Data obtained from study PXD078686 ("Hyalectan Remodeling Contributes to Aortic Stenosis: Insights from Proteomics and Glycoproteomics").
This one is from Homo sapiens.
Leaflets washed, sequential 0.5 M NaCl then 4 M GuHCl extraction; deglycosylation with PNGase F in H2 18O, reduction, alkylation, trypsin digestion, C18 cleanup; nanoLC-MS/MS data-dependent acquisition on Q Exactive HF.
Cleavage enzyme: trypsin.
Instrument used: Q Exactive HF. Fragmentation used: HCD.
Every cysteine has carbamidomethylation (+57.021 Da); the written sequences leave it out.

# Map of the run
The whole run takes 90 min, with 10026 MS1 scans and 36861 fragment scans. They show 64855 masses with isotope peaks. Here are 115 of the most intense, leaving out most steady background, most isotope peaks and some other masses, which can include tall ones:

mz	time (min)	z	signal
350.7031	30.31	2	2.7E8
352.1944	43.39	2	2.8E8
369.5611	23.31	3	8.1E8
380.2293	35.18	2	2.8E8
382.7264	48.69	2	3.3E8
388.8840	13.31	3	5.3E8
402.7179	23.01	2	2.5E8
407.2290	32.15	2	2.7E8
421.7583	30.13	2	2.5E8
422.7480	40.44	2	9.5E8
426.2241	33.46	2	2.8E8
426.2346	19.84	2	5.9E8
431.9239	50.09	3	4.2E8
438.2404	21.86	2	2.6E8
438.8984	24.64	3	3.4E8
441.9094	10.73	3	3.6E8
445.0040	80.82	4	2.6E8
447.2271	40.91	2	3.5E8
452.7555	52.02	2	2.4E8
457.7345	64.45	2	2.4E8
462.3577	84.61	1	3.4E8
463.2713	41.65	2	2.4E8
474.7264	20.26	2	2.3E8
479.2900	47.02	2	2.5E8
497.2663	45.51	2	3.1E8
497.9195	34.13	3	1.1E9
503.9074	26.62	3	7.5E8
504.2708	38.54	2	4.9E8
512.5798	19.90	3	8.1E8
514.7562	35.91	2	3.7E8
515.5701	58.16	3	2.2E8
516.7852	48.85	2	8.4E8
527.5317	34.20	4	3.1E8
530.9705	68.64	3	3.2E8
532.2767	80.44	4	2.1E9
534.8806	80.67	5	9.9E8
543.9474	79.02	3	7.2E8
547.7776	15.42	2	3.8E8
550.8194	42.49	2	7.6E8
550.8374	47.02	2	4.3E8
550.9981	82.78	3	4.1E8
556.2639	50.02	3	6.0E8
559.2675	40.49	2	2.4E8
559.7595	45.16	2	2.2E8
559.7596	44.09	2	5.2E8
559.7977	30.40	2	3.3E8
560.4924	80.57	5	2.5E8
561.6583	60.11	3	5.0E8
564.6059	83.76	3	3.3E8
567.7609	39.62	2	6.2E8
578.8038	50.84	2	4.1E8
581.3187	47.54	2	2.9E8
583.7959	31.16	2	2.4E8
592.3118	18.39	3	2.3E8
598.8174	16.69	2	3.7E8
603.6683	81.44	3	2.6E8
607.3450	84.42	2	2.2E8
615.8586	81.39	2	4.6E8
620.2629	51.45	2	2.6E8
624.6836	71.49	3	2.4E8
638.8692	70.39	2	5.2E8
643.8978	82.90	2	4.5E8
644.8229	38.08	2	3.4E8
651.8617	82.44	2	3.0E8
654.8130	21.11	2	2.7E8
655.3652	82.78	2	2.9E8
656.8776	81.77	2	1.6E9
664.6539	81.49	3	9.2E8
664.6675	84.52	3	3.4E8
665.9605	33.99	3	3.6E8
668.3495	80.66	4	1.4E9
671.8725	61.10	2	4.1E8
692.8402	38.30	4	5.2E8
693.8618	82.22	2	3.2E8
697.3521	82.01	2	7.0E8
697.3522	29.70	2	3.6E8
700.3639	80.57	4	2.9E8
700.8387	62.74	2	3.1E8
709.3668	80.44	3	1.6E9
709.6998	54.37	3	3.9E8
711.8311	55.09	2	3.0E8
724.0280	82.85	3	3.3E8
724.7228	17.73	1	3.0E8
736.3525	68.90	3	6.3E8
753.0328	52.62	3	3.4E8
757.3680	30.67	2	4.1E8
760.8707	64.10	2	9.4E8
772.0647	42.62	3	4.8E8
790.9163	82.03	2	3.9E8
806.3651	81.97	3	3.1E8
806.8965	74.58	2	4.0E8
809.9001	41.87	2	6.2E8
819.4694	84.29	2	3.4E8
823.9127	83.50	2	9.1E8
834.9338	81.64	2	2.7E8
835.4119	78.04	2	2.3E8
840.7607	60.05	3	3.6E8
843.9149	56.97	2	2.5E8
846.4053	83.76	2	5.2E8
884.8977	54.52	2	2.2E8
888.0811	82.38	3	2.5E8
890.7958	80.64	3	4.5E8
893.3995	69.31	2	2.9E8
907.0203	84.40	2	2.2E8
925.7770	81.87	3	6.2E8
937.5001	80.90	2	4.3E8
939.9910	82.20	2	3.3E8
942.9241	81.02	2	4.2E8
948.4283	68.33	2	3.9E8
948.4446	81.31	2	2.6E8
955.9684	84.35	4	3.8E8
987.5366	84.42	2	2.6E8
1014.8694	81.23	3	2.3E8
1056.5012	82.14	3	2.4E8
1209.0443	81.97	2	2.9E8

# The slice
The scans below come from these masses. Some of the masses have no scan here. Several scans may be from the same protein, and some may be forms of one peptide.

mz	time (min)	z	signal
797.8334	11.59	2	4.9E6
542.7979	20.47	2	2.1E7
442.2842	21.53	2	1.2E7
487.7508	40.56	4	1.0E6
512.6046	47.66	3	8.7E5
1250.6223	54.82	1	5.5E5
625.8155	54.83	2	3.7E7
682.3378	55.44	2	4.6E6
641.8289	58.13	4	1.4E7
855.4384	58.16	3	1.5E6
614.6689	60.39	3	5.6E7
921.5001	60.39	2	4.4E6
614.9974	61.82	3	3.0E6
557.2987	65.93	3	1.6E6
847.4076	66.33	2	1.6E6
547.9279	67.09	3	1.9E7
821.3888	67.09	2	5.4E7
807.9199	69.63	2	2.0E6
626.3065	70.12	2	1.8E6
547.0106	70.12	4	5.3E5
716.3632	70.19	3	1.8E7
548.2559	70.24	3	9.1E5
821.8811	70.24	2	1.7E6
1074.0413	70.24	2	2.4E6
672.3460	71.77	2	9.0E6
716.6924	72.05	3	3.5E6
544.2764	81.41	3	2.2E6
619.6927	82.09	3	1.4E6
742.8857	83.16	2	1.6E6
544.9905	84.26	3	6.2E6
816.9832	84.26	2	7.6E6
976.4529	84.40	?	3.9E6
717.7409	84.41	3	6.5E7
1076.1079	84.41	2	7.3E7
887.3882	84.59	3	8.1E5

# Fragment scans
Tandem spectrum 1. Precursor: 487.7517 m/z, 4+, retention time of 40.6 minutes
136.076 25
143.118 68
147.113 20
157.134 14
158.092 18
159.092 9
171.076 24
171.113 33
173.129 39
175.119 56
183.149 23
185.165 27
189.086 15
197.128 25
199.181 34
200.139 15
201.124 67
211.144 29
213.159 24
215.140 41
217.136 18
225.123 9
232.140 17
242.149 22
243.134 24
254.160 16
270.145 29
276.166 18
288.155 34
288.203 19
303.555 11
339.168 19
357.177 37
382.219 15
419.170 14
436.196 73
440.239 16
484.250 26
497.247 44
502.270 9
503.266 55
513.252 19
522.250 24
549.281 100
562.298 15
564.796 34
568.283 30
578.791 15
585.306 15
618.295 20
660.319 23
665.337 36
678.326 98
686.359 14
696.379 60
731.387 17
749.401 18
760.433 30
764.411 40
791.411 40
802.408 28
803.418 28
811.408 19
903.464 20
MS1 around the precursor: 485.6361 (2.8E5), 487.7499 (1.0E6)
Top hit: RPQDAKN[Deamidated]TMILEICTR with an M+1 precursor
Confidence: 90%
Lower-ranked matches: -
From: Complement C3 (C3, P01024)
Annotation: [(549.281, "y4"), (678.326, "y5"), (436.196, "y3"), (696.379, "b6"), (175.119, "y1"), (497.247, "b4"), (791.411, "y6"), (568.283, "b5"), (484.250, "y12(3+)"), (522.250, "b9(2+)"), (660.319, "y5-H2O"), (513.252, "b9-H2O(2+)"), (811.408, "b7"), (276.166, "y2"), (158.092, "y1-NH3"), (254.160, "b2"), (382.219, "b3"), (578.791, "b10(2+)"), (419.170, "y3-NH3")]

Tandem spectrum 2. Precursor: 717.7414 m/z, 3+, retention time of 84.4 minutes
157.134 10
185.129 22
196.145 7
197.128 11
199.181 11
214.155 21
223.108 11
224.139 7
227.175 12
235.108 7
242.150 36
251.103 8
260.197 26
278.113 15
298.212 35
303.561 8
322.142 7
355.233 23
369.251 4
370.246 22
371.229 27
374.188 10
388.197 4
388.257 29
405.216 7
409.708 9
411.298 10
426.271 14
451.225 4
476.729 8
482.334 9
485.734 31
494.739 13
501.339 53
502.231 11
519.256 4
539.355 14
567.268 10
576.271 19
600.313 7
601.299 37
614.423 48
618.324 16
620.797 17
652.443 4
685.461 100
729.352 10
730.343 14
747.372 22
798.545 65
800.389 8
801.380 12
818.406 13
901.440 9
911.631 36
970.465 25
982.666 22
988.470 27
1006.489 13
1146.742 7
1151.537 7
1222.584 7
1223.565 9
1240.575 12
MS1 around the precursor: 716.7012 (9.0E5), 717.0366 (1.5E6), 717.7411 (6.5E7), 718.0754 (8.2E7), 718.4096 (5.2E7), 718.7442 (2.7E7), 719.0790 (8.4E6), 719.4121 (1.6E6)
Top hit: QLYNVEATSYALLALLQLK
Confidence: 99%
Lower-ranked matches: -
From: Complement C3 (C3, P01024)
Annotation: [(685.461, "y6"), (798.545, "y7"), (501.339, "y4"), (614.423, "y5"), (601.299, "b5-NH3"), (911.631, "y8"), (242.150, "b2"), (298.212, "internal ALL"), (388.257, "y3"), (371.229, "y3-NH3"), (988.470, "b9-H2O"), (260.197, "y2"), (355.233, "internal LLQ"), (747.372, "b6"), (370.246, "y3-H2O"), (982.666, "y9"), (185.129, "internal AL"), (214.155, "a2"), (618.324, "b5"), (278.113, "internal YN"), (426.271, "internal ALLQ"), (730.343, "b6-NH3"), (1006.489, "b9"), (818.406, "b7"), (1240.575, "b11"), (801.380, "b7-NH3"), (227.175, "internal LL"), (502.231, "b4-NH3"), (223.108, "internal SY-CO"), (199.181, "internal LL-CO"), (411.298, "internal LLAL"), (729.352, "b6-H2O"), (157.134, "internal AL-CO"), (1223.565, "b11-NH3"), (901.440, "b8-H2O"), (251.103, "internal SY"), (800.389, "b7-H2O"), (322.142, "internal SYA"), (224.139, "b2-H2O"), (1222.584, "b11-H2O"), (1151.537, "b10-H2O"), (600.313, "b5-H2O"), (405.216, "b3"), (235.108, "internal YA"), (369.251, "internal ALLA"), (519.256, "b4")]

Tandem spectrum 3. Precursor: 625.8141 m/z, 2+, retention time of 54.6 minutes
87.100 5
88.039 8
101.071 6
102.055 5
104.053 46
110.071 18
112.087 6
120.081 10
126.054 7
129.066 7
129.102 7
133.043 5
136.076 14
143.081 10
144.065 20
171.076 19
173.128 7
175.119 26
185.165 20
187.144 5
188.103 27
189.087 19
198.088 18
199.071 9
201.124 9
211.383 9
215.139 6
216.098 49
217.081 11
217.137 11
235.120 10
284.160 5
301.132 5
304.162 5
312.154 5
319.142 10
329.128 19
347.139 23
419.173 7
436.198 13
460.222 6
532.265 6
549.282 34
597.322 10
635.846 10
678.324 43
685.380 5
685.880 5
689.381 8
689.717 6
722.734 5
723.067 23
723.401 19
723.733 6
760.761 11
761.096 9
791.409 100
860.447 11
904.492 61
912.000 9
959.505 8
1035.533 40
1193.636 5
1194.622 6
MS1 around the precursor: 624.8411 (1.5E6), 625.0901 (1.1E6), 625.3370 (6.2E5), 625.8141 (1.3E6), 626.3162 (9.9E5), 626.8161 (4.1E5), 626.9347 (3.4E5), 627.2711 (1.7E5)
Top hit: NTMILEICTR
Confidence: 99%
Lower-ranked matches: -
From: Complement C3 (C3, P01024)
Annotation: [(791.409, "y6"), (904.492, "y7"), (216.098, "b2"), (104.053, "immonium M"), (678.324, "y5"), (1035.533, "y8"), (549.282, "y4"), (188.103, "a2"), (175.119, "y1"), (347.139, "b3"), (329.128, "b3-H2O"), (198.088, "b2-H2O"), (436.198, "y3"), (319.142, "a3"), (199.071, "b2-NH3"), (419.173, "y3-NH3"), (112.087, "immonium R-NH3"), (460.222, "b4"), (102.055, "immonium E"), (133.043, "immonium C(cam)")]

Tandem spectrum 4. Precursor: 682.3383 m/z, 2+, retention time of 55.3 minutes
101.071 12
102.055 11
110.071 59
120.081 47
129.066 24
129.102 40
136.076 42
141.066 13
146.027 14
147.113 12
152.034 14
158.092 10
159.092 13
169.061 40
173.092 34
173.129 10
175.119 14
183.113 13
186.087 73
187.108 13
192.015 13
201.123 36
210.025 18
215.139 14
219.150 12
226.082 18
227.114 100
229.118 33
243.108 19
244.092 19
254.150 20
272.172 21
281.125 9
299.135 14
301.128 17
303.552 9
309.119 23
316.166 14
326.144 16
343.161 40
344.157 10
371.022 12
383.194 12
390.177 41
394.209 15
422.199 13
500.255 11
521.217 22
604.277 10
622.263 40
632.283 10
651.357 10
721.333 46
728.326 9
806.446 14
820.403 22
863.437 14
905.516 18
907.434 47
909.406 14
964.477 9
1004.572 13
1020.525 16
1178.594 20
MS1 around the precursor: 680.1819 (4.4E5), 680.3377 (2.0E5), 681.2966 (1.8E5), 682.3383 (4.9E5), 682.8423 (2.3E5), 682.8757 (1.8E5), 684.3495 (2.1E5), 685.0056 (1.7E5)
Top hit: GQGTLSVVTMYHA
Confidence: 99%
Lower-ranked matches: -
From: Complement C3 (C3, P01024)
Annotation: [(227.114, "y2"), (186.087, "b2"), (110.071, "immonium H"), (907.434, "y8"), (721.333, "y6"), (136.076, "immonium Y"), (390.177, "y3"), (622.263, "y5"), (169.061, "b2-NH3"), (201.123, "internal LS"), (820.403, "y7"), (521.217, "y4"), (1178.594, "y11"), (243.108, "b3"), (226.082, "b3-NH3"), (301.128, "internal YH"), (1020.525, "y9"), (326.144, "b4-H2O"), (215.139, "internal TL"), (187.108, "internal SV"), (183.113, "internal LS-H2O"), (101.071, "immonium Q"), (344.157, "b4"), (158.092, "a2"), (173.129, "internal LS-CO")]

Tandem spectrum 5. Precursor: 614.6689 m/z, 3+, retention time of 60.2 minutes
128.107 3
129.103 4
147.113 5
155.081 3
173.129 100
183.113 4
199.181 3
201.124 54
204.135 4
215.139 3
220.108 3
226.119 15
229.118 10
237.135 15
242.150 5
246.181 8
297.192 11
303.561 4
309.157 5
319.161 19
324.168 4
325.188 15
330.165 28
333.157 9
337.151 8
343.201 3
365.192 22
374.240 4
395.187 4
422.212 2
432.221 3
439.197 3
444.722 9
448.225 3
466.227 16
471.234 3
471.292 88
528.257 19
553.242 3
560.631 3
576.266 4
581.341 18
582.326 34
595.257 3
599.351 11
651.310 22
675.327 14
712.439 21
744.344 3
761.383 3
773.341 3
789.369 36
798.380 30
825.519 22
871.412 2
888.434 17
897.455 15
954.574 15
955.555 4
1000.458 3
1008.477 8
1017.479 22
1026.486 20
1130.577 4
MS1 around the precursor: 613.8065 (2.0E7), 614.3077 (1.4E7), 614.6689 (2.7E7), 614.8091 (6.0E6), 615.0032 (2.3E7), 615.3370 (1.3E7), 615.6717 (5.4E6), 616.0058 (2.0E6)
Top hit: VHQYFNVELIQPGAVK
Confidence: 99%
Lower-ranked matches: -
From: Complement C3 (C3, P01024)
Annotation: [(471.292, "y5"), (201.124, "internal VE-CO"), (789.369, "b6"), (582.326, "y6-NH3"), (825.519, "y8"), (1017.479, "b8"), (365.192, "b3"), (712.439, "y7"), (528.257, "b4"), (888.434, "b7"), (226.119, "internal QP"), (237.135, "b2"), (325.188, "internal PGAV"), (675.327, "b5"), (599.351, "y6"), (229.118, "internal VE"), (444.722, "b7(2+)"), (246.181, "y2"), (147.113, "y1"), (242.150, "internal IQ"), (374.240, "y4"), (129.103, "y1-H2O"), (395.187, "b6(2+)"), (553.242, "internal QYFN"), (1000.458, "b8-NH3"), (155.081, "internal PG"), (439.197, "internal QYF"), (871.412, "b7-NH3")]

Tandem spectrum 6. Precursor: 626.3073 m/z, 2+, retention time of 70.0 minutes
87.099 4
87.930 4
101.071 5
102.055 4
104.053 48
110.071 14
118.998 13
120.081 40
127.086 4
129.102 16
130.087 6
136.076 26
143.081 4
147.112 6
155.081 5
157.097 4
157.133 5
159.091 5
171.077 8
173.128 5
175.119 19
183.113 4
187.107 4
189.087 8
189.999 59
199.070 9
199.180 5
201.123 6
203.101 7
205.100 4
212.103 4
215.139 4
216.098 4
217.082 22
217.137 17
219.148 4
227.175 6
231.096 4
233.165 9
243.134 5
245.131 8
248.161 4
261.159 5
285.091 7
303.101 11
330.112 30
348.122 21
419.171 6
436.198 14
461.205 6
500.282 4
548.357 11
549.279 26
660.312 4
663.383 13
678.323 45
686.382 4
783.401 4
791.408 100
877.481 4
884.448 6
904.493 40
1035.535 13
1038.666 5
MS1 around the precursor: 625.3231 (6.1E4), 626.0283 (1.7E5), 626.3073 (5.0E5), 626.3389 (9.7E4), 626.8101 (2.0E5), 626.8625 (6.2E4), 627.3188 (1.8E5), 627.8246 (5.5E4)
Relative to scan 3, the neutral mass is about 0.99 Da heavier. Recurring here: scan 3's y1, y3, y4, y5, y6, y7 and y8. Moved by the same mass: that scan's b2 to 217.082, b3 to 348.122, b4 to 461.205.
Top hit: N[Deamidated]TMILEICTR
Confidence: 98%
Lower-ranked matches: -
From: Complement C3 (C3, P01024)
Annotation: [(791.408, "y6"), (104.053, "immonium M"), (678.323, "y5"), (904.493, "y7"), (330.112, "b3-H2O"), (549.279, "y4"), (217.082, "b2"), (348.122, "b3"), (175.119, "y1"), (217.137, "internal MI-CO"), (436.198, "y3"), (1035.535, "y8"), (199.070, "b2-H2O"), (245.131, "internal MI"), (189.087, "a2"), (419.171, "y3-NH3"), (461.205, "b4"), (227.175, "internal IL"), (243.134, "internal LE"), (199.180, "internal IL-CO"), (215.139, "internal LE-CO"), (660.312, "y5-H2O"), (102.055, "immonium E")]

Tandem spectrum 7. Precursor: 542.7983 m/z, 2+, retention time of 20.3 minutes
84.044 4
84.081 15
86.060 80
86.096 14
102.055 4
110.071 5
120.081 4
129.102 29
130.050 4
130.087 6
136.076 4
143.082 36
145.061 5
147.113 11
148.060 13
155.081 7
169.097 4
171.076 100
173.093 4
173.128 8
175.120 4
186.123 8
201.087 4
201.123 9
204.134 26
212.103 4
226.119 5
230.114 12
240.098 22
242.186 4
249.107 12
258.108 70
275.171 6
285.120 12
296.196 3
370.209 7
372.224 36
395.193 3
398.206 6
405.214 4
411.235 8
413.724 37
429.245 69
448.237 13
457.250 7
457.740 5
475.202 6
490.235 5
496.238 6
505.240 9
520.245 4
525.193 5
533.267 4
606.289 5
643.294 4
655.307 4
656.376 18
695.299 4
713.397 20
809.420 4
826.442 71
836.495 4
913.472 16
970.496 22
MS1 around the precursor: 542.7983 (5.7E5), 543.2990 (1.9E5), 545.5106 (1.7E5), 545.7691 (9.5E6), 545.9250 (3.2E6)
Top hit: VTIKPAPETE
Confidence: 65%
Lower-ranked matches: -
From: Complement C3 (C3, P01024), if the peptide is right
Annotation: [(84.081, "immonium K-NH3"), (86.096, "immonium L/I"), (148.060, "y1"), (249.107, "y2"), (201.123, "b2"), (173.128, "a2"), (475.202, "y4"), (102.055, "immonium E"), (643.294, "y6"), (130.050, "y1-H2O"), (836.495, "b8"), (84.044, "immonium E-H2O"), (296.196, "b3-H2O")]

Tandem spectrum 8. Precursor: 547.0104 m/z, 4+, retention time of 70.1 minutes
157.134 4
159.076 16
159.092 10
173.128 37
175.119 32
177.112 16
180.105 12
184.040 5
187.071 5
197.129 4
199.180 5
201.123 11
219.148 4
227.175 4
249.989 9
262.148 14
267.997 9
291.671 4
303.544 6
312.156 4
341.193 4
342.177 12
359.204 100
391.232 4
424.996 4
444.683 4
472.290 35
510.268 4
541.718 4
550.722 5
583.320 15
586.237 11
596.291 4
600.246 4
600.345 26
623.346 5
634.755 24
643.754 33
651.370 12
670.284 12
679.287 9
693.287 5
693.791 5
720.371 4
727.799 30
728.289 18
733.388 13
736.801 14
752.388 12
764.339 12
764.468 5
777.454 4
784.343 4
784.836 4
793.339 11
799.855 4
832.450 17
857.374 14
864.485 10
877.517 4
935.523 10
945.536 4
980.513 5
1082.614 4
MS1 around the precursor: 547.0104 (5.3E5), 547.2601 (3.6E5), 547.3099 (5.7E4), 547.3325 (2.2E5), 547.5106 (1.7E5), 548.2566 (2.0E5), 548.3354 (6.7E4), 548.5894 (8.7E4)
Top hit: DAPDHQELNLDVSLQLPSR and a calcium ion in place of two protons (+37.947 Da), position not fixed by the fragments
Confidence: 90%
Lower-ranked matches: -
From: Complement C3 (C3, P01024)
Annotation: [(359.204, "y3"), (173.128, "internal SL-CO"), (472.290, "y4"), (643.754, "b11(2+)"), (175.119, "y1"), (727.799, "b13-H2O(2+)"), (600.345, "y5"), (634.755, "b11-H2O(2+)"), (728.289, "b13-NH3(2+)"), (159.076, "a2"), (583.320, "y5-NH3"), (736.801, "b13(2+)"), (857.374, "b15(2+)"), (262.148, "y2"), (342.177, "y3-NH3"), (180.105, "y3(2+)"), (201.123, "internal SL"), (586.237, "b10(2+)"), (793.339, "b14(2+)"), (187.071, "b2"), (693.791, "b12(2+) M+1"), (693.287, "b12(2+)"), (784.836, "b14-NH3(2+)"), (341.193, "y3-H2O"), (784.343, "b14-H2O(2+)"), (291.671, "y5-H2O(2+)")]

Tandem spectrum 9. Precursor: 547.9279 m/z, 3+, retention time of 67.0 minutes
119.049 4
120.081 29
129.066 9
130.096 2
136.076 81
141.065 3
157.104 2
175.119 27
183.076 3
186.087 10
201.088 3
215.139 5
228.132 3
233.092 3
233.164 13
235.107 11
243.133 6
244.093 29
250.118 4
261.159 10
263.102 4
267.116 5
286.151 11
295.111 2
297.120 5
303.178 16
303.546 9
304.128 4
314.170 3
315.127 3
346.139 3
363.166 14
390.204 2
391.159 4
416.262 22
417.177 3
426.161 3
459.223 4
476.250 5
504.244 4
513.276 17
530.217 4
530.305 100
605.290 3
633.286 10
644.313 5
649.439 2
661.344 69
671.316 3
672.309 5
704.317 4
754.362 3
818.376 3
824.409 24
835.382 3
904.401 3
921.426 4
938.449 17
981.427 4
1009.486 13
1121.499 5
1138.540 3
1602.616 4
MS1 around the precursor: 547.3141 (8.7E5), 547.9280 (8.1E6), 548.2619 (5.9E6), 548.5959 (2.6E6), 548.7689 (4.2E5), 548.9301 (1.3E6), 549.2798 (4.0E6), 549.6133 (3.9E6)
Top hit: AGDFLEANYMNLQR
Confidence: 99%
Lower-ranked matches: -
From: Complement C3 (C3, P01024)
Annotation: [(530.305, "y4"), (136.076, "immonium Y"), (661.344, "y5"), (120.081, "immonium F"), (244.093, "b3"), (175.119, "y1"), (824.409, "y6"), (416.262, "y3"), (938.449, "y7"), (513.276, "y4-NH3"), (303.178, "y2"), (363.166, "a4"), (233.164, "internal FL-CO"), (1009.486, "y8"), (235.107, "internal DF-CO"), (286.151, "y2-NH3"), (633.286, "b6"), (261.159, "internal FL"), (186.087, "internal AN"), (129.066, "b2"), (243.133, "internal LE"), (476.250, "a5"), (644.313, "y5-NH3"), (215.139, "internal LE-CO"), (1121.499, "y9-NH3"), (267.116, "internal YM-CO"), (297.120, "internal EAN-H2O"), (391.159, "b4"), (921.426, "y7-NH3"), (981.427, "b9"), (704.317, "b7"), (263.102, "internal DF"), (504.244, "b5"), (1138.540, "y9"), (183.076, "internal EA-H2O"), (818.376, "b8"), (201.088, "internal EA"), (315.127, "internal EAN"), (314.170, "internal LEA"), (228.132, "internal NL"), (605.290, "a6"), (295.111, "internal YM"), (390.204, "internal FLE")]

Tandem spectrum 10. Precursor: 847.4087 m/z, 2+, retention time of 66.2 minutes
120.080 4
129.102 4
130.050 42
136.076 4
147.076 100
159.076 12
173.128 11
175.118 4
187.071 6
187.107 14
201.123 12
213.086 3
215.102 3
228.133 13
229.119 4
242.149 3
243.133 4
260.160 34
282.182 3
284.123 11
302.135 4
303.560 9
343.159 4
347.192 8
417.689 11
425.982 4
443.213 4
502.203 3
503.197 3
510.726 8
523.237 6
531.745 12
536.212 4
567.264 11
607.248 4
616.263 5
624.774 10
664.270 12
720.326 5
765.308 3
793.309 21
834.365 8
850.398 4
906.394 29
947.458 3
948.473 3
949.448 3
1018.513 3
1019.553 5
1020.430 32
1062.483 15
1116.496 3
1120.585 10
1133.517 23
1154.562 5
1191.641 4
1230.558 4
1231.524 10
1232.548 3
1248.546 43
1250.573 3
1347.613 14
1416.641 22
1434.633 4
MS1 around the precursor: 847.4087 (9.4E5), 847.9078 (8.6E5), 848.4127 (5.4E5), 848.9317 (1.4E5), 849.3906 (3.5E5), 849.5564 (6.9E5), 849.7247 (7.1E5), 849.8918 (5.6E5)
Top hit: DAPDHQELNLDVSLQ
Confidence: 99%
Lower-ranked matches: -
From: Complement C3 (C3, P01024)
Annotation: [(147.076, "y1"), (1248.546, "b11"), (130.050, "y1-NH3"), (260.160, "y2"), (1020.430, "b9"), (906.394, "b8"), (1133.517, "b10"), (1416.641, "b13-H2O"), (793.309, "b7"), (187.107, "internal VS"), (1347.613, "b12"), (228.133, "internal LN"), (201.123, "internal SL"), (664.270, "b6"), (159.076, "a2"), (567.264, "b10(2+)"), (284.123, "b3"), (173.128, "internal SL-CO"), (1231.524, "b11-NH3"), (624.774, "b11(2+)"), (347.192, "y3"), (510.726, "b9(2+)"), (187.071, "b2"), (720.326, "internal PDHQEL"), (616.263, "b11-NH3(2+)"), (1434.633, "b13"), (607.248, "internal PDHQE"), (302.135, "internal DVS"), (243.133, "y2-NH3"), (229.119, "internal LD"), (536.212, "b5"), (343.159, "internal NLD"), (242.149, "y2-H2O"), (215.102, "internal DV"), (1116.496, "b10-NH3"), (502.203, "b9-NH3(2+)"), (213.086, "internal PD")]

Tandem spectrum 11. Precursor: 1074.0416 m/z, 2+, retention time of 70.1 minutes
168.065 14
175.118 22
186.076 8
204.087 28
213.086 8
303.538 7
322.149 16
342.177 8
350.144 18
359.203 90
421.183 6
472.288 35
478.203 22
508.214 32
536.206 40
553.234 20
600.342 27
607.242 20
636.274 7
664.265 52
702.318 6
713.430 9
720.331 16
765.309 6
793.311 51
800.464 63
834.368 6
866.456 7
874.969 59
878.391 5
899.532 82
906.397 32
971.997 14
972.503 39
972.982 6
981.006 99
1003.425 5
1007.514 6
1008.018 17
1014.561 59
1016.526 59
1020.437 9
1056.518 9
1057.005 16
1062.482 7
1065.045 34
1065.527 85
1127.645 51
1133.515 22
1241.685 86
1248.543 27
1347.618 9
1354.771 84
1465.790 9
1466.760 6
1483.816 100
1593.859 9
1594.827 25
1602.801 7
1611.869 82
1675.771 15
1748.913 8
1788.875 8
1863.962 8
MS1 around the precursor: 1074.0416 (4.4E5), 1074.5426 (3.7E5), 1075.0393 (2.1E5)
Compared with scan 8, this peptide measures about 37.94 Da lighter. Recurring here: scan 8's y1, y3, y4 and y5.
Top hit: DAPDHQELNLDVSLQLPSR
Confidence: 99%
Lower-ranked matches: -
From: Complement C3 (C3, P01024)
Annotation: [(1483.816, "y13"), (981.006, "y17(2+)"), (359.203, "y3"), (1241.685, "y11"), (1065.527, "prec-NH3(2+)"), (1354.771, "y12"), (1611.869, "y14"), (899.532, "y8"), (800.464, "y7"), (874.969, "y15(2+)"), (1014.561, "y9"), (1016.526, "y18(2+)"), (664.265, "b6"), (793.311, "b7"), (1127.645, "y10"), (536.206, "b5"), (972.503, "y17-NH3(2+)"), (472.288, "y4"), (1065.045, "prec-H2O(2+)"), (508.214, "a5"), (906.397, "b8"), (1248.543, "b11"), (600.342, "y5"), (1594.827, "y14-NH3"), (1133.515, "b10"), (478.203, "internal PDHQ"), (175.118, "y1"), (350.144, "internal PDH"), (1008.018, "y18-NH3(2+)"), (720.331, "internal PDHQEL"), (1675.771, "b15"), (971.997, "y17-H2O(2+)"), (1593.859, "y14-H2O"), (1020.437, "b9"), (1465.790, "y13-H2O"), (713.430, "y6"), (1347.618, "b12"), (213.086, "internal PD"), (342.177, "y3-NH3"), (1863.962, "y16"), (1748.913, "y15"), (1788.875, "b16"), (866.456, "y15-NH3(2+)"), (636.274, "a6"), (1007.514, "y18-H2O(2+)"), (421.183, "internal APDH"), (1003.425, "b9-NH3")]

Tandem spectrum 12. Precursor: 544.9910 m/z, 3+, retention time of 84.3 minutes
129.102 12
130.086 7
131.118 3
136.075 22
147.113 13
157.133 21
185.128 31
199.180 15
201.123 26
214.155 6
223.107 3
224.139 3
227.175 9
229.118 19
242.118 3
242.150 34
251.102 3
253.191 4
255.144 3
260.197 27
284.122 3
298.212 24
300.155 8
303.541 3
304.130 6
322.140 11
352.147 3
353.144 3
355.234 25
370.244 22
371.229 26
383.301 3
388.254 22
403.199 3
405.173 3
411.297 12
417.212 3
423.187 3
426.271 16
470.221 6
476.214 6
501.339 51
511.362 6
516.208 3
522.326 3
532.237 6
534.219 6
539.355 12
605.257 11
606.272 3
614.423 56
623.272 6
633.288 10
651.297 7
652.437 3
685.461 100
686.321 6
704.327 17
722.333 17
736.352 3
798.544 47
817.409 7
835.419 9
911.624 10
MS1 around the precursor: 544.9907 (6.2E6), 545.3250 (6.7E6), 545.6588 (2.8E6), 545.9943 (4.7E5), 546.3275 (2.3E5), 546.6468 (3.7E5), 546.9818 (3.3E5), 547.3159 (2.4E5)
Relative to scan 2, this peptide measures about 518.25 Da lighter. Shared peaks include that scan's y2, y3, y4, y5, y6, y7 and y8. Moved by the same mass: that scan's b6 to 229.118 (b2 here), b7 to 300.155 (b3 here), b11 to 722.333 (b7 here).
Top hit: VEATSYALLALLQLK
Confidence: 99%
Lower-ranked matches: -
From: Complement C3 (C3, P01024)
Annotation: [(685.461, "y6"), (614.423, "y5"), (501.339, "y4"), (798.544, "y7"), (242.150, "internal LQ"), (185.128, "internal AL"), (260.197, "y2"), (201.123, "a2"), (371.229, "y3-NH3"), (355.234, "internal LLQ"), (298.212, "internal ALL"), (388.254, "y3"), (370.244, "y3-H2O"), (136.075, "immonium Y"), (157.133, "internal AL-CO"), (229.118, "b2"), (704.327, "b7-H2O"), (722.333, "b7"), (426.271, "internal ALLQ"), (199.180, "internal LL-CO"), (147.113, "y1"), (411.297, "internal LLAL"), (129.102, "y1-H2O"), (322.140, "internal SYA"), (633.288, "b6-H2O"), (911.624, "y8"), (227.175, "internal LL"), (835.419, "b8"), (300.155, "b3"), (651.297, "b6"), (817.409, "b8-H2O"), (130.086, "y1-NH3"), (470.221, "b5-H2O"), (304.130, "internal SYA-H2O"), (214.155, "internal LQ-CO"), (251.102, "internal SY"), (223.107, "internal SY-CO"), (423.187, "internal ATSY"), (352.147, "internal TSY")]

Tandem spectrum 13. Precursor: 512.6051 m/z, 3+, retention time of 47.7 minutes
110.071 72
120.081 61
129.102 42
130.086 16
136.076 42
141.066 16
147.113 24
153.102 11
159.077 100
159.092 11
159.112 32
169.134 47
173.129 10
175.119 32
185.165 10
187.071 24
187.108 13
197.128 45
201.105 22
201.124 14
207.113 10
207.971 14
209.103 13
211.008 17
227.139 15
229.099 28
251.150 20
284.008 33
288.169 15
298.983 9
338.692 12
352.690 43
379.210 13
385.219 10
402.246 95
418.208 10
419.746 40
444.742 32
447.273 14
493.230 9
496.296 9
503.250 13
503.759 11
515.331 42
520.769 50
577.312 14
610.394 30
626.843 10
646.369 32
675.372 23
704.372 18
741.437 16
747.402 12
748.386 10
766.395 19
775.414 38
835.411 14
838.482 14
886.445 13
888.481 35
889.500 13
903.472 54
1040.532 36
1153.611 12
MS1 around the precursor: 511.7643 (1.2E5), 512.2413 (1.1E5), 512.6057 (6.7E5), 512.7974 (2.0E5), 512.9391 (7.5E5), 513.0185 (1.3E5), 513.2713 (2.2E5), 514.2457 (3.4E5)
Top hit: DAPVIHQEMIGGLR
Confidence: 99%
Lower-ranked matches: -
From: Complement C3 (C3, P01024)
Annotation: [(159.077, "a2"), (402.246, "y4"), (110.071, "immonium H"), (903.472, "y8"), (520.769, "y9(2+)"), (169.134, "internal PV-CO"), (197.128, "internal PV"), (515.331, "y5"), (775.414, "y7"), (1040.532, "y9"), (646.369, "y6"), (175.119, "y1"), (187.071, "b2"), (675.372, "y12(2+)"), (251.150, "internal IH"), (704.372, "internal PVIHQE"), (577.312, "y10(2+)"), (447.273, "internal PVIH"), (886.445, "y8-NH3"), (379.210, "internal IHQ"), (1153.611, "y10"), (626.843, "y11(2+)"), (385.219, "y4-NH3")]

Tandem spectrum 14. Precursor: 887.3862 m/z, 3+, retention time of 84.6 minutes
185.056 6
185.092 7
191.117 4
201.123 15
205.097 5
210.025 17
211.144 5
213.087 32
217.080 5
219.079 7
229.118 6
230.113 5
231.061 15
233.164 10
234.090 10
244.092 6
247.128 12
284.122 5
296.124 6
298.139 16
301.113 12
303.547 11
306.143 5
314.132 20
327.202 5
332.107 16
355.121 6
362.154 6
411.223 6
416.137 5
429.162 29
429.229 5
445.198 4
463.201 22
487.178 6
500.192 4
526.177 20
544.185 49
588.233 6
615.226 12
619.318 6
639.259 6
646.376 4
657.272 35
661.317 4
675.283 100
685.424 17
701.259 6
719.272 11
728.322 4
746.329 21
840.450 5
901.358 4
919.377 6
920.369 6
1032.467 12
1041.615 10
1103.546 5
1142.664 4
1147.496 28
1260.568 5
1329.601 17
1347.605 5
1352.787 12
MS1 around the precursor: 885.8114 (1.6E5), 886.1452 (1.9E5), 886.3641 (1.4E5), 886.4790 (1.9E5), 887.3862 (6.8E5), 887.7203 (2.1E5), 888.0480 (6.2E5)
Top hit: GDQDATMSILDISMMTGFAPDTDDL
Confidence: 99%
Lower-ranked matches: -
From: Complement C3 (C3, P01024)
Annotation: [(675.283, "y6"), (544.185, "internal PDTDD"), (657.272, "y6-H2O"), (213.087, "internal PD"), (429.162, "internal PDTD"), (1147.496, "b11"), (463.201, "y4"), (746.329, "y7"), (314.132, "internal PDT"), (1329.601, "b13-H2O"), (332.107, "internal DTD"), (201.123, "internal SI"), (231.061, "internal DD"), (247.128, "y2"), (1032.467, "b10"), (301.113, "b3"), (719.272, "b7"), (219.079, "internal MS"), (185.092, "internal PD-CO"), (362.154, "y3"), (296.124, "internal PDT-H2O"), (701.259, "b7-H2O"), (919.377, "b9"), (588.233, "b6"), (487.178, "b5"), (229.118, "y2-H2O"), (244.092, "internal DQ"), (217.080, "internal DT"), (306.143, "internal TGF"), (416.137, "b4"), (205.097, "internal GF"), (1347.605, "b13"), (1260.568, "b12"), (284.122, "internal APD"), (901.358, "b9-H2O"), (728.322, "y7-H2O"), (445.198, "y4-H2O")]

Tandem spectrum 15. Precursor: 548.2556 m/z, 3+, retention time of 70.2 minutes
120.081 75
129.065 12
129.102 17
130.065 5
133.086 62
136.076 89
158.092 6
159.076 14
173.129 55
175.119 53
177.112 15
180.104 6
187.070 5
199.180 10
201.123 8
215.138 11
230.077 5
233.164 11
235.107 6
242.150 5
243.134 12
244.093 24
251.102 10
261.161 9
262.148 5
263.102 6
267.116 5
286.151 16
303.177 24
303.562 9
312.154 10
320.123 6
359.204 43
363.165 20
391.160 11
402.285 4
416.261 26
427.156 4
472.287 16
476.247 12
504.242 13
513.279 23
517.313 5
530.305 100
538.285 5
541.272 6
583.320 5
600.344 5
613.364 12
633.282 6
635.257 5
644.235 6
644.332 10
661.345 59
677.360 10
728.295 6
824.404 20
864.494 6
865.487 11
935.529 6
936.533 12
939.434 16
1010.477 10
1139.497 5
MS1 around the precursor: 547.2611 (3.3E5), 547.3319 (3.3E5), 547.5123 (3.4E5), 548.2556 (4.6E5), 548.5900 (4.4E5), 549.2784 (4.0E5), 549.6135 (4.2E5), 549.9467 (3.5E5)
Compared with scan 9, this peptide measures about 0.98 Da heavier. Shared peaks include that scan's b5, b6, y1, y2, y3, y4, y5 and y6. Moved by the same mass: that scan's y7 to 939.434, y8 to 1010.477.
Top hit: AGDFLEAN[Deamidated]YMNLQR
Confidence: 99%
Lower-ranked matches: -
From: Complement C3 (C3, P01024)
Annotation: [(530.305, "y4"), (136.076, "immonium Y"), (120.081, "immonium F"), (661.345, "y5"), (175.119, "y1"), (416.261, "y3"), (244.093, "b3"), (303.177, "y2"), (513.279, "y4-NH3"), (824.404, "y6"), (363.165, "a4"), (286.151, "y2-NH3"), (939.434, "y7"), (159.076, "internal AN[Deamidated]-CO"), (504.242, "b5"), (476.247, "a5"), (129.065, "b2"), (243.134, "internal LE"), (233.164, "internal FL-CO"), (215.138, "internal LE-CO"), (391.160, "b4"), (1010.477, "y8"), (261.161, "internal FL"), (158.092, "y1-NH3"), (235.107, "internal DF-CO"), (633.282, "b6"), (263.102, "internal DF"), (320.123, "internal GDF"), (242.150, "internal LQ"), (187.070, "internal AN[Deamidated]")]

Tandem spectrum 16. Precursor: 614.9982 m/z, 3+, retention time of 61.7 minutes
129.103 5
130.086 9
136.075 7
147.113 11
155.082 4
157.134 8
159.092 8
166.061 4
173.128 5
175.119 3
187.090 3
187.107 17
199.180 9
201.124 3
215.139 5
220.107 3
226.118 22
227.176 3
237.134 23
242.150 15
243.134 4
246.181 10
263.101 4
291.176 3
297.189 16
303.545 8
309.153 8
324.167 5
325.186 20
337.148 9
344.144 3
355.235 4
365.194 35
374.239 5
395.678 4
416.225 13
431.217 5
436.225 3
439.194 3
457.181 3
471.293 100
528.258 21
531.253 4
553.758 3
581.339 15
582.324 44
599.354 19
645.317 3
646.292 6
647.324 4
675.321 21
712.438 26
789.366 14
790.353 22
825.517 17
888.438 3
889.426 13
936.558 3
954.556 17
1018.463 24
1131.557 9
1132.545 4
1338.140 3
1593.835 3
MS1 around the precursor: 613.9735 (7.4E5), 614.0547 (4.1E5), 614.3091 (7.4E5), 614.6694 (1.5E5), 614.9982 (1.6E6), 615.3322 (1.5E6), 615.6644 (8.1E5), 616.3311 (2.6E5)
Compared with scan 5, the neutral mass is about 0.99 Da heavier. The peaks in common include that scan's b5, y1, y2, y4, y5, y6, y7 and y8. Moved by the same mass, divided by the ion's charge: that scan's b6 to 790.353, b6(2+) to 395.678, b7 to 889.426, b8 to 1018.463.
Top hit: VHQYFN[Deamidated]VELIQPGAVK
Confidence: 98%
Lower-ranked matches: -
From: Complement C3 (C3, P01024)
Annotation: [(471.293, "y5"), (582.324, "y6-NH3"), (365.194, "b3"), (712.438, "y7"), (1018.463, "b8"), (237.134, "b2"), (226.118, "internal QP"), (790.353, "b6"), (528.258, "b4"), (675.321, "b5"), (325.186, "internal PGAV"), (599.354, "y6"), (954.556, "y9"), (825.517, "y8"), (242.150, "internal IQ"), (889.426, "b7"), (147.113, "y1"), (246.181, "y2"), (1131.557, "b9"), (130.086, "y1-NH3"), (199.180, "internal LI-CO"), (136.075, "immonium Y"), (374.239, "y4"), (129.103, "y1-H2O"), (215.139, "internal EL-CO"), (263.101, "internal FN[Deamidated]"), (243.134, "internal EL"), (155.082, "internal PG"), (395.678, "b6(2+)"), (355.235, "internal LIQ"), (936.558, "y9-H2O"), (227.176, "internal LI"), (344.144, "internal N[Deamidated]VE"), (439.194, "internal QYF")]

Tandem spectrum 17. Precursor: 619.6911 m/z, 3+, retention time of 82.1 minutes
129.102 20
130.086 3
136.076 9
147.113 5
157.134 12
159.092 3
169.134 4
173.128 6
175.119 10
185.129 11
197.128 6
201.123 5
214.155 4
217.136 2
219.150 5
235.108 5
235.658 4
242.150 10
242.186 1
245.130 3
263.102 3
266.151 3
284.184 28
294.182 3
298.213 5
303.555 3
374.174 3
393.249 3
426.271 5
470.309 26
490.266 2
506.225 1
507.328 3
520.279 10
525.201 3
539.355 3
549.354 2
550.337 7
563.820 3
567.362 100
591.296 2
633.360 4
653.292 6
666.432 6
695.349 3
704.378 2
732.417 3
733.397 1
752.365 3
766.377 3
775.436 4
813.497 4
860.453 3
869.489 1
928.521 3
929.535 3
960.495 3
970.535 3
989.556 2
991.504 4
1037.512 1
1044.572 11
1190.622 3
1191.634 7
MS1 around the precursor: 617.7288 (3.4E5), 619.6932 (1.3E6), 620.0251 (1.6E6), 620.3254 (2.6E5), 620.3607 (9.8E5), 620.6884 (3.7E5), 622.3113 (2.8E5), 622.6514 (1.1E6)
Top hit: ALLQLKDFDFVPPVVR
Confidence: 99%
Lower-ranked matches: -
From: Complement C3 (C3, P01024)
Annotation: [(567.362, "y5"), (284.184, "y5(2+)"), (470.309, "y4"), (157.134, "a2"), (1044.572, "b9"), (185.129, "b2"), (242.150, "internal LQ"), (175.119, "y1"), (550.337, "y5-NH3"), (1191.634, "b10"), (197.128, "internal VP"), (666.432, "y6"), (426.271, "b4"), (235.108, "internal DF-CO"), (298.213, "b3"), (235.658, "y4(2+)"), (813.497, "y7"), (169.134, "internal VP-CO"), (214.155, "internal LQ-CO"), (263.102, "internal DF"), (1190.622, "y10"), (393.249, "internal VPPV"), (539.355, "b5"), (294.182, "internal VPP"), (928.521, "y8"), (525.201, "internal DFDF"), (506.225, "internal KDFD"), (242.186, "internal LK")]

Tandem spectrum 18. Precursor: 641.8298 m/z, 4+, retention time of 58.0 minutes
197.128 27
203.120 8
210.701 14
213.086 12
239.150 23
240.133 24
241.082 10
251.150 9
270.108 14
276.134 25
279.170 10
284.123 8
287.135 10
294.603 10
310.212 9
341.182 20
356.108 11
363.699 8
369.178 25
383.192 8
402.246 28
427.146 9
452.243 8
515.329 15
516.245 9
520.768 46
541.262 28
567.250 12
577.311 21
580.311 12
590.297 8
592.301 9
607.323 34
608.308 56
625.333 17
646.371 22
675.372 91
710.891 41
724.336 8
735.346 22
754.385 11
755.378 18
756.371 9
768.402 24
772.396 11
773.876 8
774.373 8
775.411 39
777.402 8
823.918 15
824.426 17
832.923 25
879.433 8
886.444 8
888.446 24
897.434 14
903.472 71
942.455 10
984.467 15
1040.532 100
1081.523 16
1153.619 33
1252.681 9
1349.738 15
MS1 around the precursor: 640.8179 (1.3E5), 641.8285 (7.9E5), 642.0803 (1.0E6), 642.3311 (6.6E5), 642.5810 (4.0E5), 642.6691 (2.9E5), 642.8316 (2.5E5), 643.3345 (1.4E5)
Compared with scan 13, this peptide measures about 1028.50 Da heavier. Shared peaks include scan 13's y6, y7, y8, y9, y9(2+), y10, y10(2+) and y12(2+).
Top hit: QKPDGVFQEDAPVIHQEMIGGLR
Confidence: 99%
Lower-ranked matches: -
From: Complement C3 (C3, P01024)
Annotation: [(1040.532, "y9"), (675.372, "y12(2+)"), (903.472, "y8"), (608.308, "b6-NH3"), (520.768, "y9(2+)"), (710.891, "y13(2+)"), (775.411, "y7"), (607.323, "b6-H2O"), (1153.619, "y10"), (402.246, "y4"), (197.128, "internal PV"), (369.178, "internal PDGV"), (276.134, "internal FQ"), (832.923, "y15(2+)"), (768.402, "y14(2+)"), (888.446, "y16-NH3(2+)"), (240.133, "b2-NH3"), (239.150, "b2-H2O"), (646.371, "y6"), (577.311, "y10(2+)"), (341.182, "internal KPD"), (755.378, "b7-NH3"), (625.333, "b6"), (824.426, "y15-H2O(2+) M+1"), (515.329, "y5"), (1349.738, "y12"), (823.918, "y15-H2O(2+)"), (270.108, "internal PDG"), (213.086, "internal PD"), (754.385, "b7-H2O"), (772.396, "b7"), (251.150, "internal IH"), (310.212, "internal PVI"), (516.245, "internal PDGVF"), (1252.681, "y11"), (284.123, "internal DAP"), (383.192, "internal DAPV"), (452.243, "y8(2+)"), (886.444, "y8-NH3")]

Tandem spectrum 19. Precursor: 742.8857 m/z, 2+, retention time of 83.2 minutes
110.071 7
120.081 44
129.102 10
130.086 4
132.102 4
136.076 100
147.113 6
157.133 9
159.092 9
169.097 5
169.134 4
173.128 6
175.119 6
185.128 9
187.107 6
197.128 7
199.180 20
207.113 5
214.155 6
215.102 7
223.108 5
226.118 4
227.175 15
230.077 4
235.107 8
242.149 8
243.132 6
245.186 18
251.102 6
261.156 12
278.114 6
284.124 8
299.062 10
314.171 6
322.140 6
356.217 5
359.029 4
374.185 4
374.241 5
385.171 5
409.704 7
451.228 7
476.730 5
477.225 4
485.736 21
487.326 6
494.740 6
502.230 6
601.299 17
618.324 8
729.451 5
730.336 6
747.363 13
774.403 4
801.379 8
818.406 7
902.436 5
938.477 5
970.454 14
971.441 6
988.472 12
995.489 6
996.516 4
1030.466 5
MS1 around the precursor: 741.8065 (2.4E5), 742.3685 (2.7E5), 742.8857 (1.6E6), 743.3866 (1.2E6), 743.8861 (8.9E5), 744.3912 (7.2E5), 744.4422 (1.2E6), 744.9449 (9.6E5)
Against scan 2, the neutral mass is about 666.45 Da lighter. The peaks in common include scan 2's b2, b5, b6 and b7. Moved by the same mass: that scan's y7 to 132.102 (y1 here), y8 to 245.186 (y2 here).
Top hit: QLYNVEATSYALL
Confidence: 99%
Lower-ranked matches: -
From: Complement C3 (C3, P01024)
Annotation: [(136.076, "immonium Y"), (245.186, "y2"), (601.299, "b5-NH3"), (227.175, "y2-H2O"), (747.363, "b6"), (988.472, "b9-H2O"), (801.379, "b7-NH3"), (242.149, "b2"), (618.324, "b5"), (818.406, "b7"), (322.140, "internal SYA"), (214.155, "a2"), (502.230, "b4-NH3"), (730.336, "b6-NH3"), (132.102, "y1")]

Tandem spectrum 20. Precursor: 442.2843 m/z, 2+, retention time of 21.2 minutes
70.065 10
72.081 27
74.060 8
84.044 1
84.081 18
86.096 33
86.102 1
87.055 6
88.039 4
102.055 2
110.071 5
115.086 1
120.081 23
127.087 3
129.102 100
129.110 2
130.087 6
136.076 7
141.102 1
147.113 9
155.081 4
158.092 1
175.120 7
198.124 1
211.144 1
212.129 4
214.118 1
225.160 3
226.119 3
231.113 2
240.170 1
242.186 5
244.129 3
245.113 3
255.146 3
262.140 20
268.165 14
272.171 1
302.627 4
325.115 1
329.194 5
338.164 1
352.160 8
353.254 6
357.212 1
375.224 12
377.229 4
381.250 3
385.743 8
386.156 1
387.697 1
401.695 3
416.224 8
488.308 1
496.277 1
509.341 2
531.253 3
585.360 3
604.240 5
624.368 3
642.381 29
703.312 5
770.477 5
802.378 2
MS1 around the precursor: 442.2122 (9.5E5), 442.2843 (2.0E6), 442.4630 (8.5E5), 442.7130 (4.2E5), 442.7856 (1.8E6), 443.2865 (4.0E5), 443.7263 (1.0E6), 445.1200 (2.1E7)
Top hit: LKGPLLN[Deamidated]K
Confidence: 99%
Lower-ranked matches: -
From: Complement C3 (C3, P01024)
Annotation: [(129.102, "y1-H2O"), (86.096, "immonium L/I"), (642.381, "y6"), (262.140, "y2"), (84.081, "immonium K-NH3"), (268.165, "internal GPL"), (375.224, "y3"), (70.065, "immonium P"), (147.113, "y1"), (385.743, "y7(2+)"), (130.087, "y1-NH3"), (242.186, "b2"), (770.477, "y7"), (377.229, "y7-NH3(2+)"), (381.250, "internal GPLL"), (244.129, "y2-H2O"), (585.360, "y5"), (225.160, "b2-NH3"), (245.113, "y2-NH3"), (509.341, "b5"), (357.212, "y3-H2O"), (488.308, "y4")]

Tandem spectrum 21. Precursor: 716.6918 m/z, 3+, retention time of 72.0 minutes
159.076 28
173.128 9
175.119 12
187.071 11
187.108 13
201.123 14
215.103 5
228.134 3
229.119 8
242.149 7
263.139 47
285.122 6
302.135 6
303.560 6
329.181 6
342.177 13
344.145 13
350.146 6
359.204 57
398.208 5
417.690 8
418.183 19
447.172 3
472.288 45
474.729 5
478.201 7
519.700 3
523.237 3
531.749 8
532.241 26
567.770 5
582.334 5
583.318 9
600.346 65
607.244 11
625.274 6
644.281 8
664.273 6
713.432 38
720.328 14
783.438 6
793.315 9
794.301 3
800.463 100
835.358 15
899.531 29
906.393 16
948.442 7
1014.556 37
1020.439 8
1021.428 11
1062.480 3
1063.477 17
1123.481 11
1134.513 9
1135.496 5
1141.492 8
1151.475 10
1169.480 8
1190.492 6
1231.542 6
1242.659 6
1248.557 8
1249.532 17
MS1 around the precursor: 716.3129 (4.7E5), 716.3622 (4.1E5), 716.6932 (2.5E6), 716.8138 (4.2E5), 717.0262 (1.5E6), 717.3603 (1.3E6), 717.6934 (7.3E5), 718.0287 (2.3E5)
Relative to scan 11, this peptide measures about 0.98 Da heavier. The peaks in common include that scan's y1, y3, y4, y5, y6, y7, y8 and y9. Moved by the same mass: that scan's b9 to 1021.428, b10 to 1134.513, b11 to 1249.532, y11 to 1242.659.
Top hit: DAPDHQELN[Deamidated]LDVSLQLPSR
Confidence: 95%
Lower-ranked matches: -
From: Complement C3 (C3, P01024)
Annotation: [(800.463, "y7"), (600.346, "y5"), (359.204, "y3"), (472.288, "y4"), (713.432, "y6"), (1014.556, "y9"), (899.531, "y8"), (159.076, "a2"), (1249.532, "b11"), (906.393, "b8"), (201.123, "internal SL"), (720.328, "internal PDHQEL"), (344.145, "internal N[Deamidated]LD"), (342.177, "y3-NH3"), (187.108, "internal VS"), (175.119, "y1"), (187.071, "b2"), (1021.428, "b9"), (607.244, "internal PDHQE"), (1134.513, "b10"), (173.128, "internal SL-CO"), (793.315, "b7"), (583.318, "y5-NH3"), (229.119, "internal LN[Deamidated]"), (242.149, "internal LQ"), (625.274, "b11(2+)"), (664.273, "b6"), (350.146, "internal PDH"), (329.181, "internal SLQ"), (783.438, "y7-NH3"), (1242.659, "y11"), (302.135, "internal DVS"), (582.334, "y5-H2O"), (215.103, "internal DV"), (228.134, "y4-NH3(2+)")]

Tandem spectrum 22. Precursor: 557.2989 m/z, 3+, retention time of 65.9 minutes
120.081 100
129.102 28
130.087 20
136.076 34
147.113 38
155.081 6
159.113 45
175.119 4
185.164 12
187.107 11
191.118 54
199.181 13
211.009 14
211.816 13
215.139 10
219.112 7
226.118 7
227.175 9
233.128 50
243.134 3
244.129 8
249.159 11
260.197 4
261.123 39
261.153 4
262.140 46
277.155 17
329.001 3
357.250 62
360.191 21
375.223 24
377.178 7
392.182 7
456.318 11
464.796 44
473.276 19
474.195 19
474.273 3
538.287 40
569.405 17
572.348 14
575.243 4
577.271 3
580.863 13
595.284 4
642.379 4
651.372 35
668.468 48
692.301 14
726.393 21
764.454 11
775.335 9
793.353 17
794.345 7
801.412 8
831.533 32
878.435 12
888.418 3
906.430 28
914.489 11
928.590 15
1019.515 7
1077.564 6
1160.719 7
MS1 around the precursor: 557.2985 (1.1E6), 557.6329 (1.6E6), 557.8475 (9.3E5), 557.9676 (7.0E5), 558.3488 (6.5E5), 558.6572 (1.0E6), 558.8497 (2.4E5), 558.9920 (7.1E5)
Top hit: AFSDRN[Deamidated]TLIIYLDK
Confidence: 99%
Lower-ranked matches: -
From: Complement C3 (C3, P01024)
Annotation: [(120.081, "immonium F"), (191.118, "a2"), (262.140, "y2"), (538.287, "y4"), (147.113, "y1"), (651.372, "y5"), (136.076, "immonium Y"), (906.430, "b8"), (129.102, "y1-H2O"), (375.223, "y3"), (726.393, "y12(2+)"), (130.087, "y1-NH3"), (474.195, "internal SDRN[Deamidated]"), (793.353, "b7"), (277.155, "internal IY"), (692.301, "b6"), (199.181, "internal LI-CO"), (878.435, "a8"), (764.454, "y6"), (249.159, "internal IY-CO"), (215.139, "internal TL"), (227.175, "internal LI"), (775.335, "b7-H2O"), (244.129, "y2-H2O"), (219.112, "b2"), (392.182, "internal YLD"), (1019.515, "b9"), (888.418, "b8-H2O"), (577.271, "b5")]

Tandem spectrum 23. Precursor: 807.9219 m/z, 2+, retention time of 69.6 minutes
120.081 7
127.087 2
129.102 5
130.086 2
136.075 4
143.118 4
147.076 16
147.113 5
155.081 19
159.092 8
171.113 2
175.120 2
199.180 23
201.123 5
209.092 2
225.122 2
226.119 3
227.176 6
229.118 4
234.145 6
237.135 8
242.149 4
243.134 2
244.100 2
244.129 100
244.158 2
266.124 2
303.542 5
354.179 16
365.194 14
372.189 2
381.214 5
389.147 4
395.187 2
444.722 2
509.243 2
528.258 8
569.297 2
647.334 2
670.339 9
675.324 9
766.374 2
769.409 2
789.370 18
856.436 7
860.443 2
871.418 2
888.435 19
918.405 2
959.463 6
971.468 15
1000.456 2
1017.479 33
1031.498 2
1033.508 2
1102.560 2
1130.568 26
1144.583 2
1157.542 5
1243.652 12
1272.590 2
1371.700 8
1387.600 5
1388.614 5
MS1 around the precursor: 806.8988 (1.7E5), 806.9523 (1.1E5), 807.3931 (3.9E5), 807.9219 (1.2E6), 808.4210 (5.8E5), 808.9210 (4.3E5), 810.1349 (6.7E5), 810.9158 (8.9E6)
Relative to scan 5, this peptide measures about 227.16 Da lighter. Recurring here: that scan's b2, b3, b4, b5, b6, b7, b7(2+) and b8. Shifted by that mass: scan 5's y5 to 244.129 (y3 here), y6 to 372.189 (y4 here).
Top hit: VHQYFNVELIQPGA
Confidence: 90%
Lower-ranked matches: -
From: Complement C3 (C3, P01024)
Annotation: [(244.129, "y3"), (1017.479, "b8"), (1130.568, "b9"), (199.180, "internal LI-CO"), (155.081, "internal PG"), (888.435, "b7"), (789.370, "b6"), (147.076, "y2"), (354.179, "y4-H2O"), (365.194, "b3"), (1243.652, "b10"), (675.324, "b5"), (1371.700, "b11"), (237.135, "b2"), (528.258, "b4"), (120.081, "immonium F"), (227.176, "internal LI"), (201.123, "internal VE-CO"), (242.149, "internal IQ"), (229.118, "internal VE"), (136.075, "immonium Y"), (226.119, "y3-H2O"), (127.087, "internal PG-CO"), (266.124, "internal HQ"), (860.443, "a7"), (1000.456, "b8-NH3"), (225.122, "internal EL-H2O"), (647.334, "a5"), (509.243, "b8(2+)"), (444.722, "b7(2+)"), (871.418, "b7-NH3"), (243.134, "internal EL"), (372.189, "y4")]

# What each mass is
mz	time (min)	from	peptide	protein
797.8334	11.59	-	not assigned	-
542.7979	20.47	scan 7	VTIKPAPETE (uncertain)	C3, if the peptide is right
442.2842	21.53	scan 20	LKGPLLN[Deamidated]K	C3
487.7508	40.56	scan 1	RPQDAKN[Deamidated]TMILEICTR with an M+1 precursor	C3
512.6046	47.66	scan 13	DAPVIHQEMIGGLR	C3
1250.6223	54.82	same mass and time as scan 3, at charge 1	NTMILEICTR	C3
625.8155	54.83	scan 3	NTMILEICTR	C3
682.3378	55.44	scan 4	GQGTLSVVTMYHA	C3
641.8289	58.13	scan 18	QKPDGVFQEDAPVIHQEMIGGLR	C3
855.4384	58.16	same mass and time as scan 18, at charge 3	QKPDGVFQEDAPVIHQEMIGGLR	C3
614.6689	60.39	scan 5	VHQYFNVELIQPGAVK	C3
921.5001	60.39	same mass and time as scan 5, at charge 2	VHQYFNVELIQPGAVK	C3
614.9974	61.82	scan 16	VHQYFN[Deamidated]VELIQPGAVK	C3
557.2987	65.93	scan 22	AFSDRN[Deamidated]TLIIYLDK	C3
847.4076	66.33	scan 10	DAPDHQELNLDVSLQ	C3
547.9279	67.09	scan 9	AGDFLEANYMNLQR	C3
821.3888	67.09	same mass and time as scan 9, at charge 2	AGDFLEANYMNLQR	C3
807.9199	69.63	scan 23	VHQYFNVELIQPGA	C3
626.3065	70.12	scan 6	N[Deamidated]TMILEICTR	C3
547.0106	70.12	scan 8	DAPDHQELNLDVSLQLPSR plus a calcium ion in place of two protons (+37.947 Da), site not determined	C3
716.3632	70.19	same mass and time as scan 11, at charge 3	DAPDHQELNLDVSLQLPSR	C3
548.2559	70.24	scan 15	AGDFLEAN[Deamidated]YMNLQR	C3
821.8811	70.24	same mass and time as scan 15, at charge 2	AGDFLEAN[Deamidated]YMNLQR	C3
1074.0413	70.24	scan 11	DAPDHQELNLDVSLQLPSR	C3
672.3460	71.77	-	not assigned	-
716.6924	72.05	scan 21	DAPDHQELN[Deamidated]LDVSLQLPSR	C3
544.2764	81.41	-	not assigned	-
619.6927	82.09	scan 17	ALLQLKDFDFVPPVVR	C3
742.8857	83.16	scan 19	QLYNVEATSYALL	C3
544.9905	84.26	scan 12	VEATSYALLALLQLK	C3
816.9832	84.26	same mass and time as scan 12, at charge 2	VEATSYALLALLQLK	C3
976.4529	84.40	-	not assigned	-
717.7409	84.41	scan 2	QLYNVEATSYALLALLQLK	C3
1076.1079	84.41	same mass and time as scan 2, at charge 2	QLYNVEATSYALLALLQLK	C3
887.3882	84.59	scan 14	GDQDATMSILDISMMTGFAPDTDDL	C3

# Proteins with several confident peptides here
- Scans 1, 2, 3, 4, 5, 6, 8, 9, 10, 11, 12, 13, 14, 15, 16, 17, 18, 19, 20, 21, 22 and 23: 17 peptides of Complement C3 (C3, P01024). These scans cover residues 1112-1134, 1172-1185, 1202-1209, 1226-1254, 1285-1303, 1338-1350, 1376-1391, 1394-1418, 1437-1450 and 1463-1478 of its 1663 residues. Scan 7 may belong here too.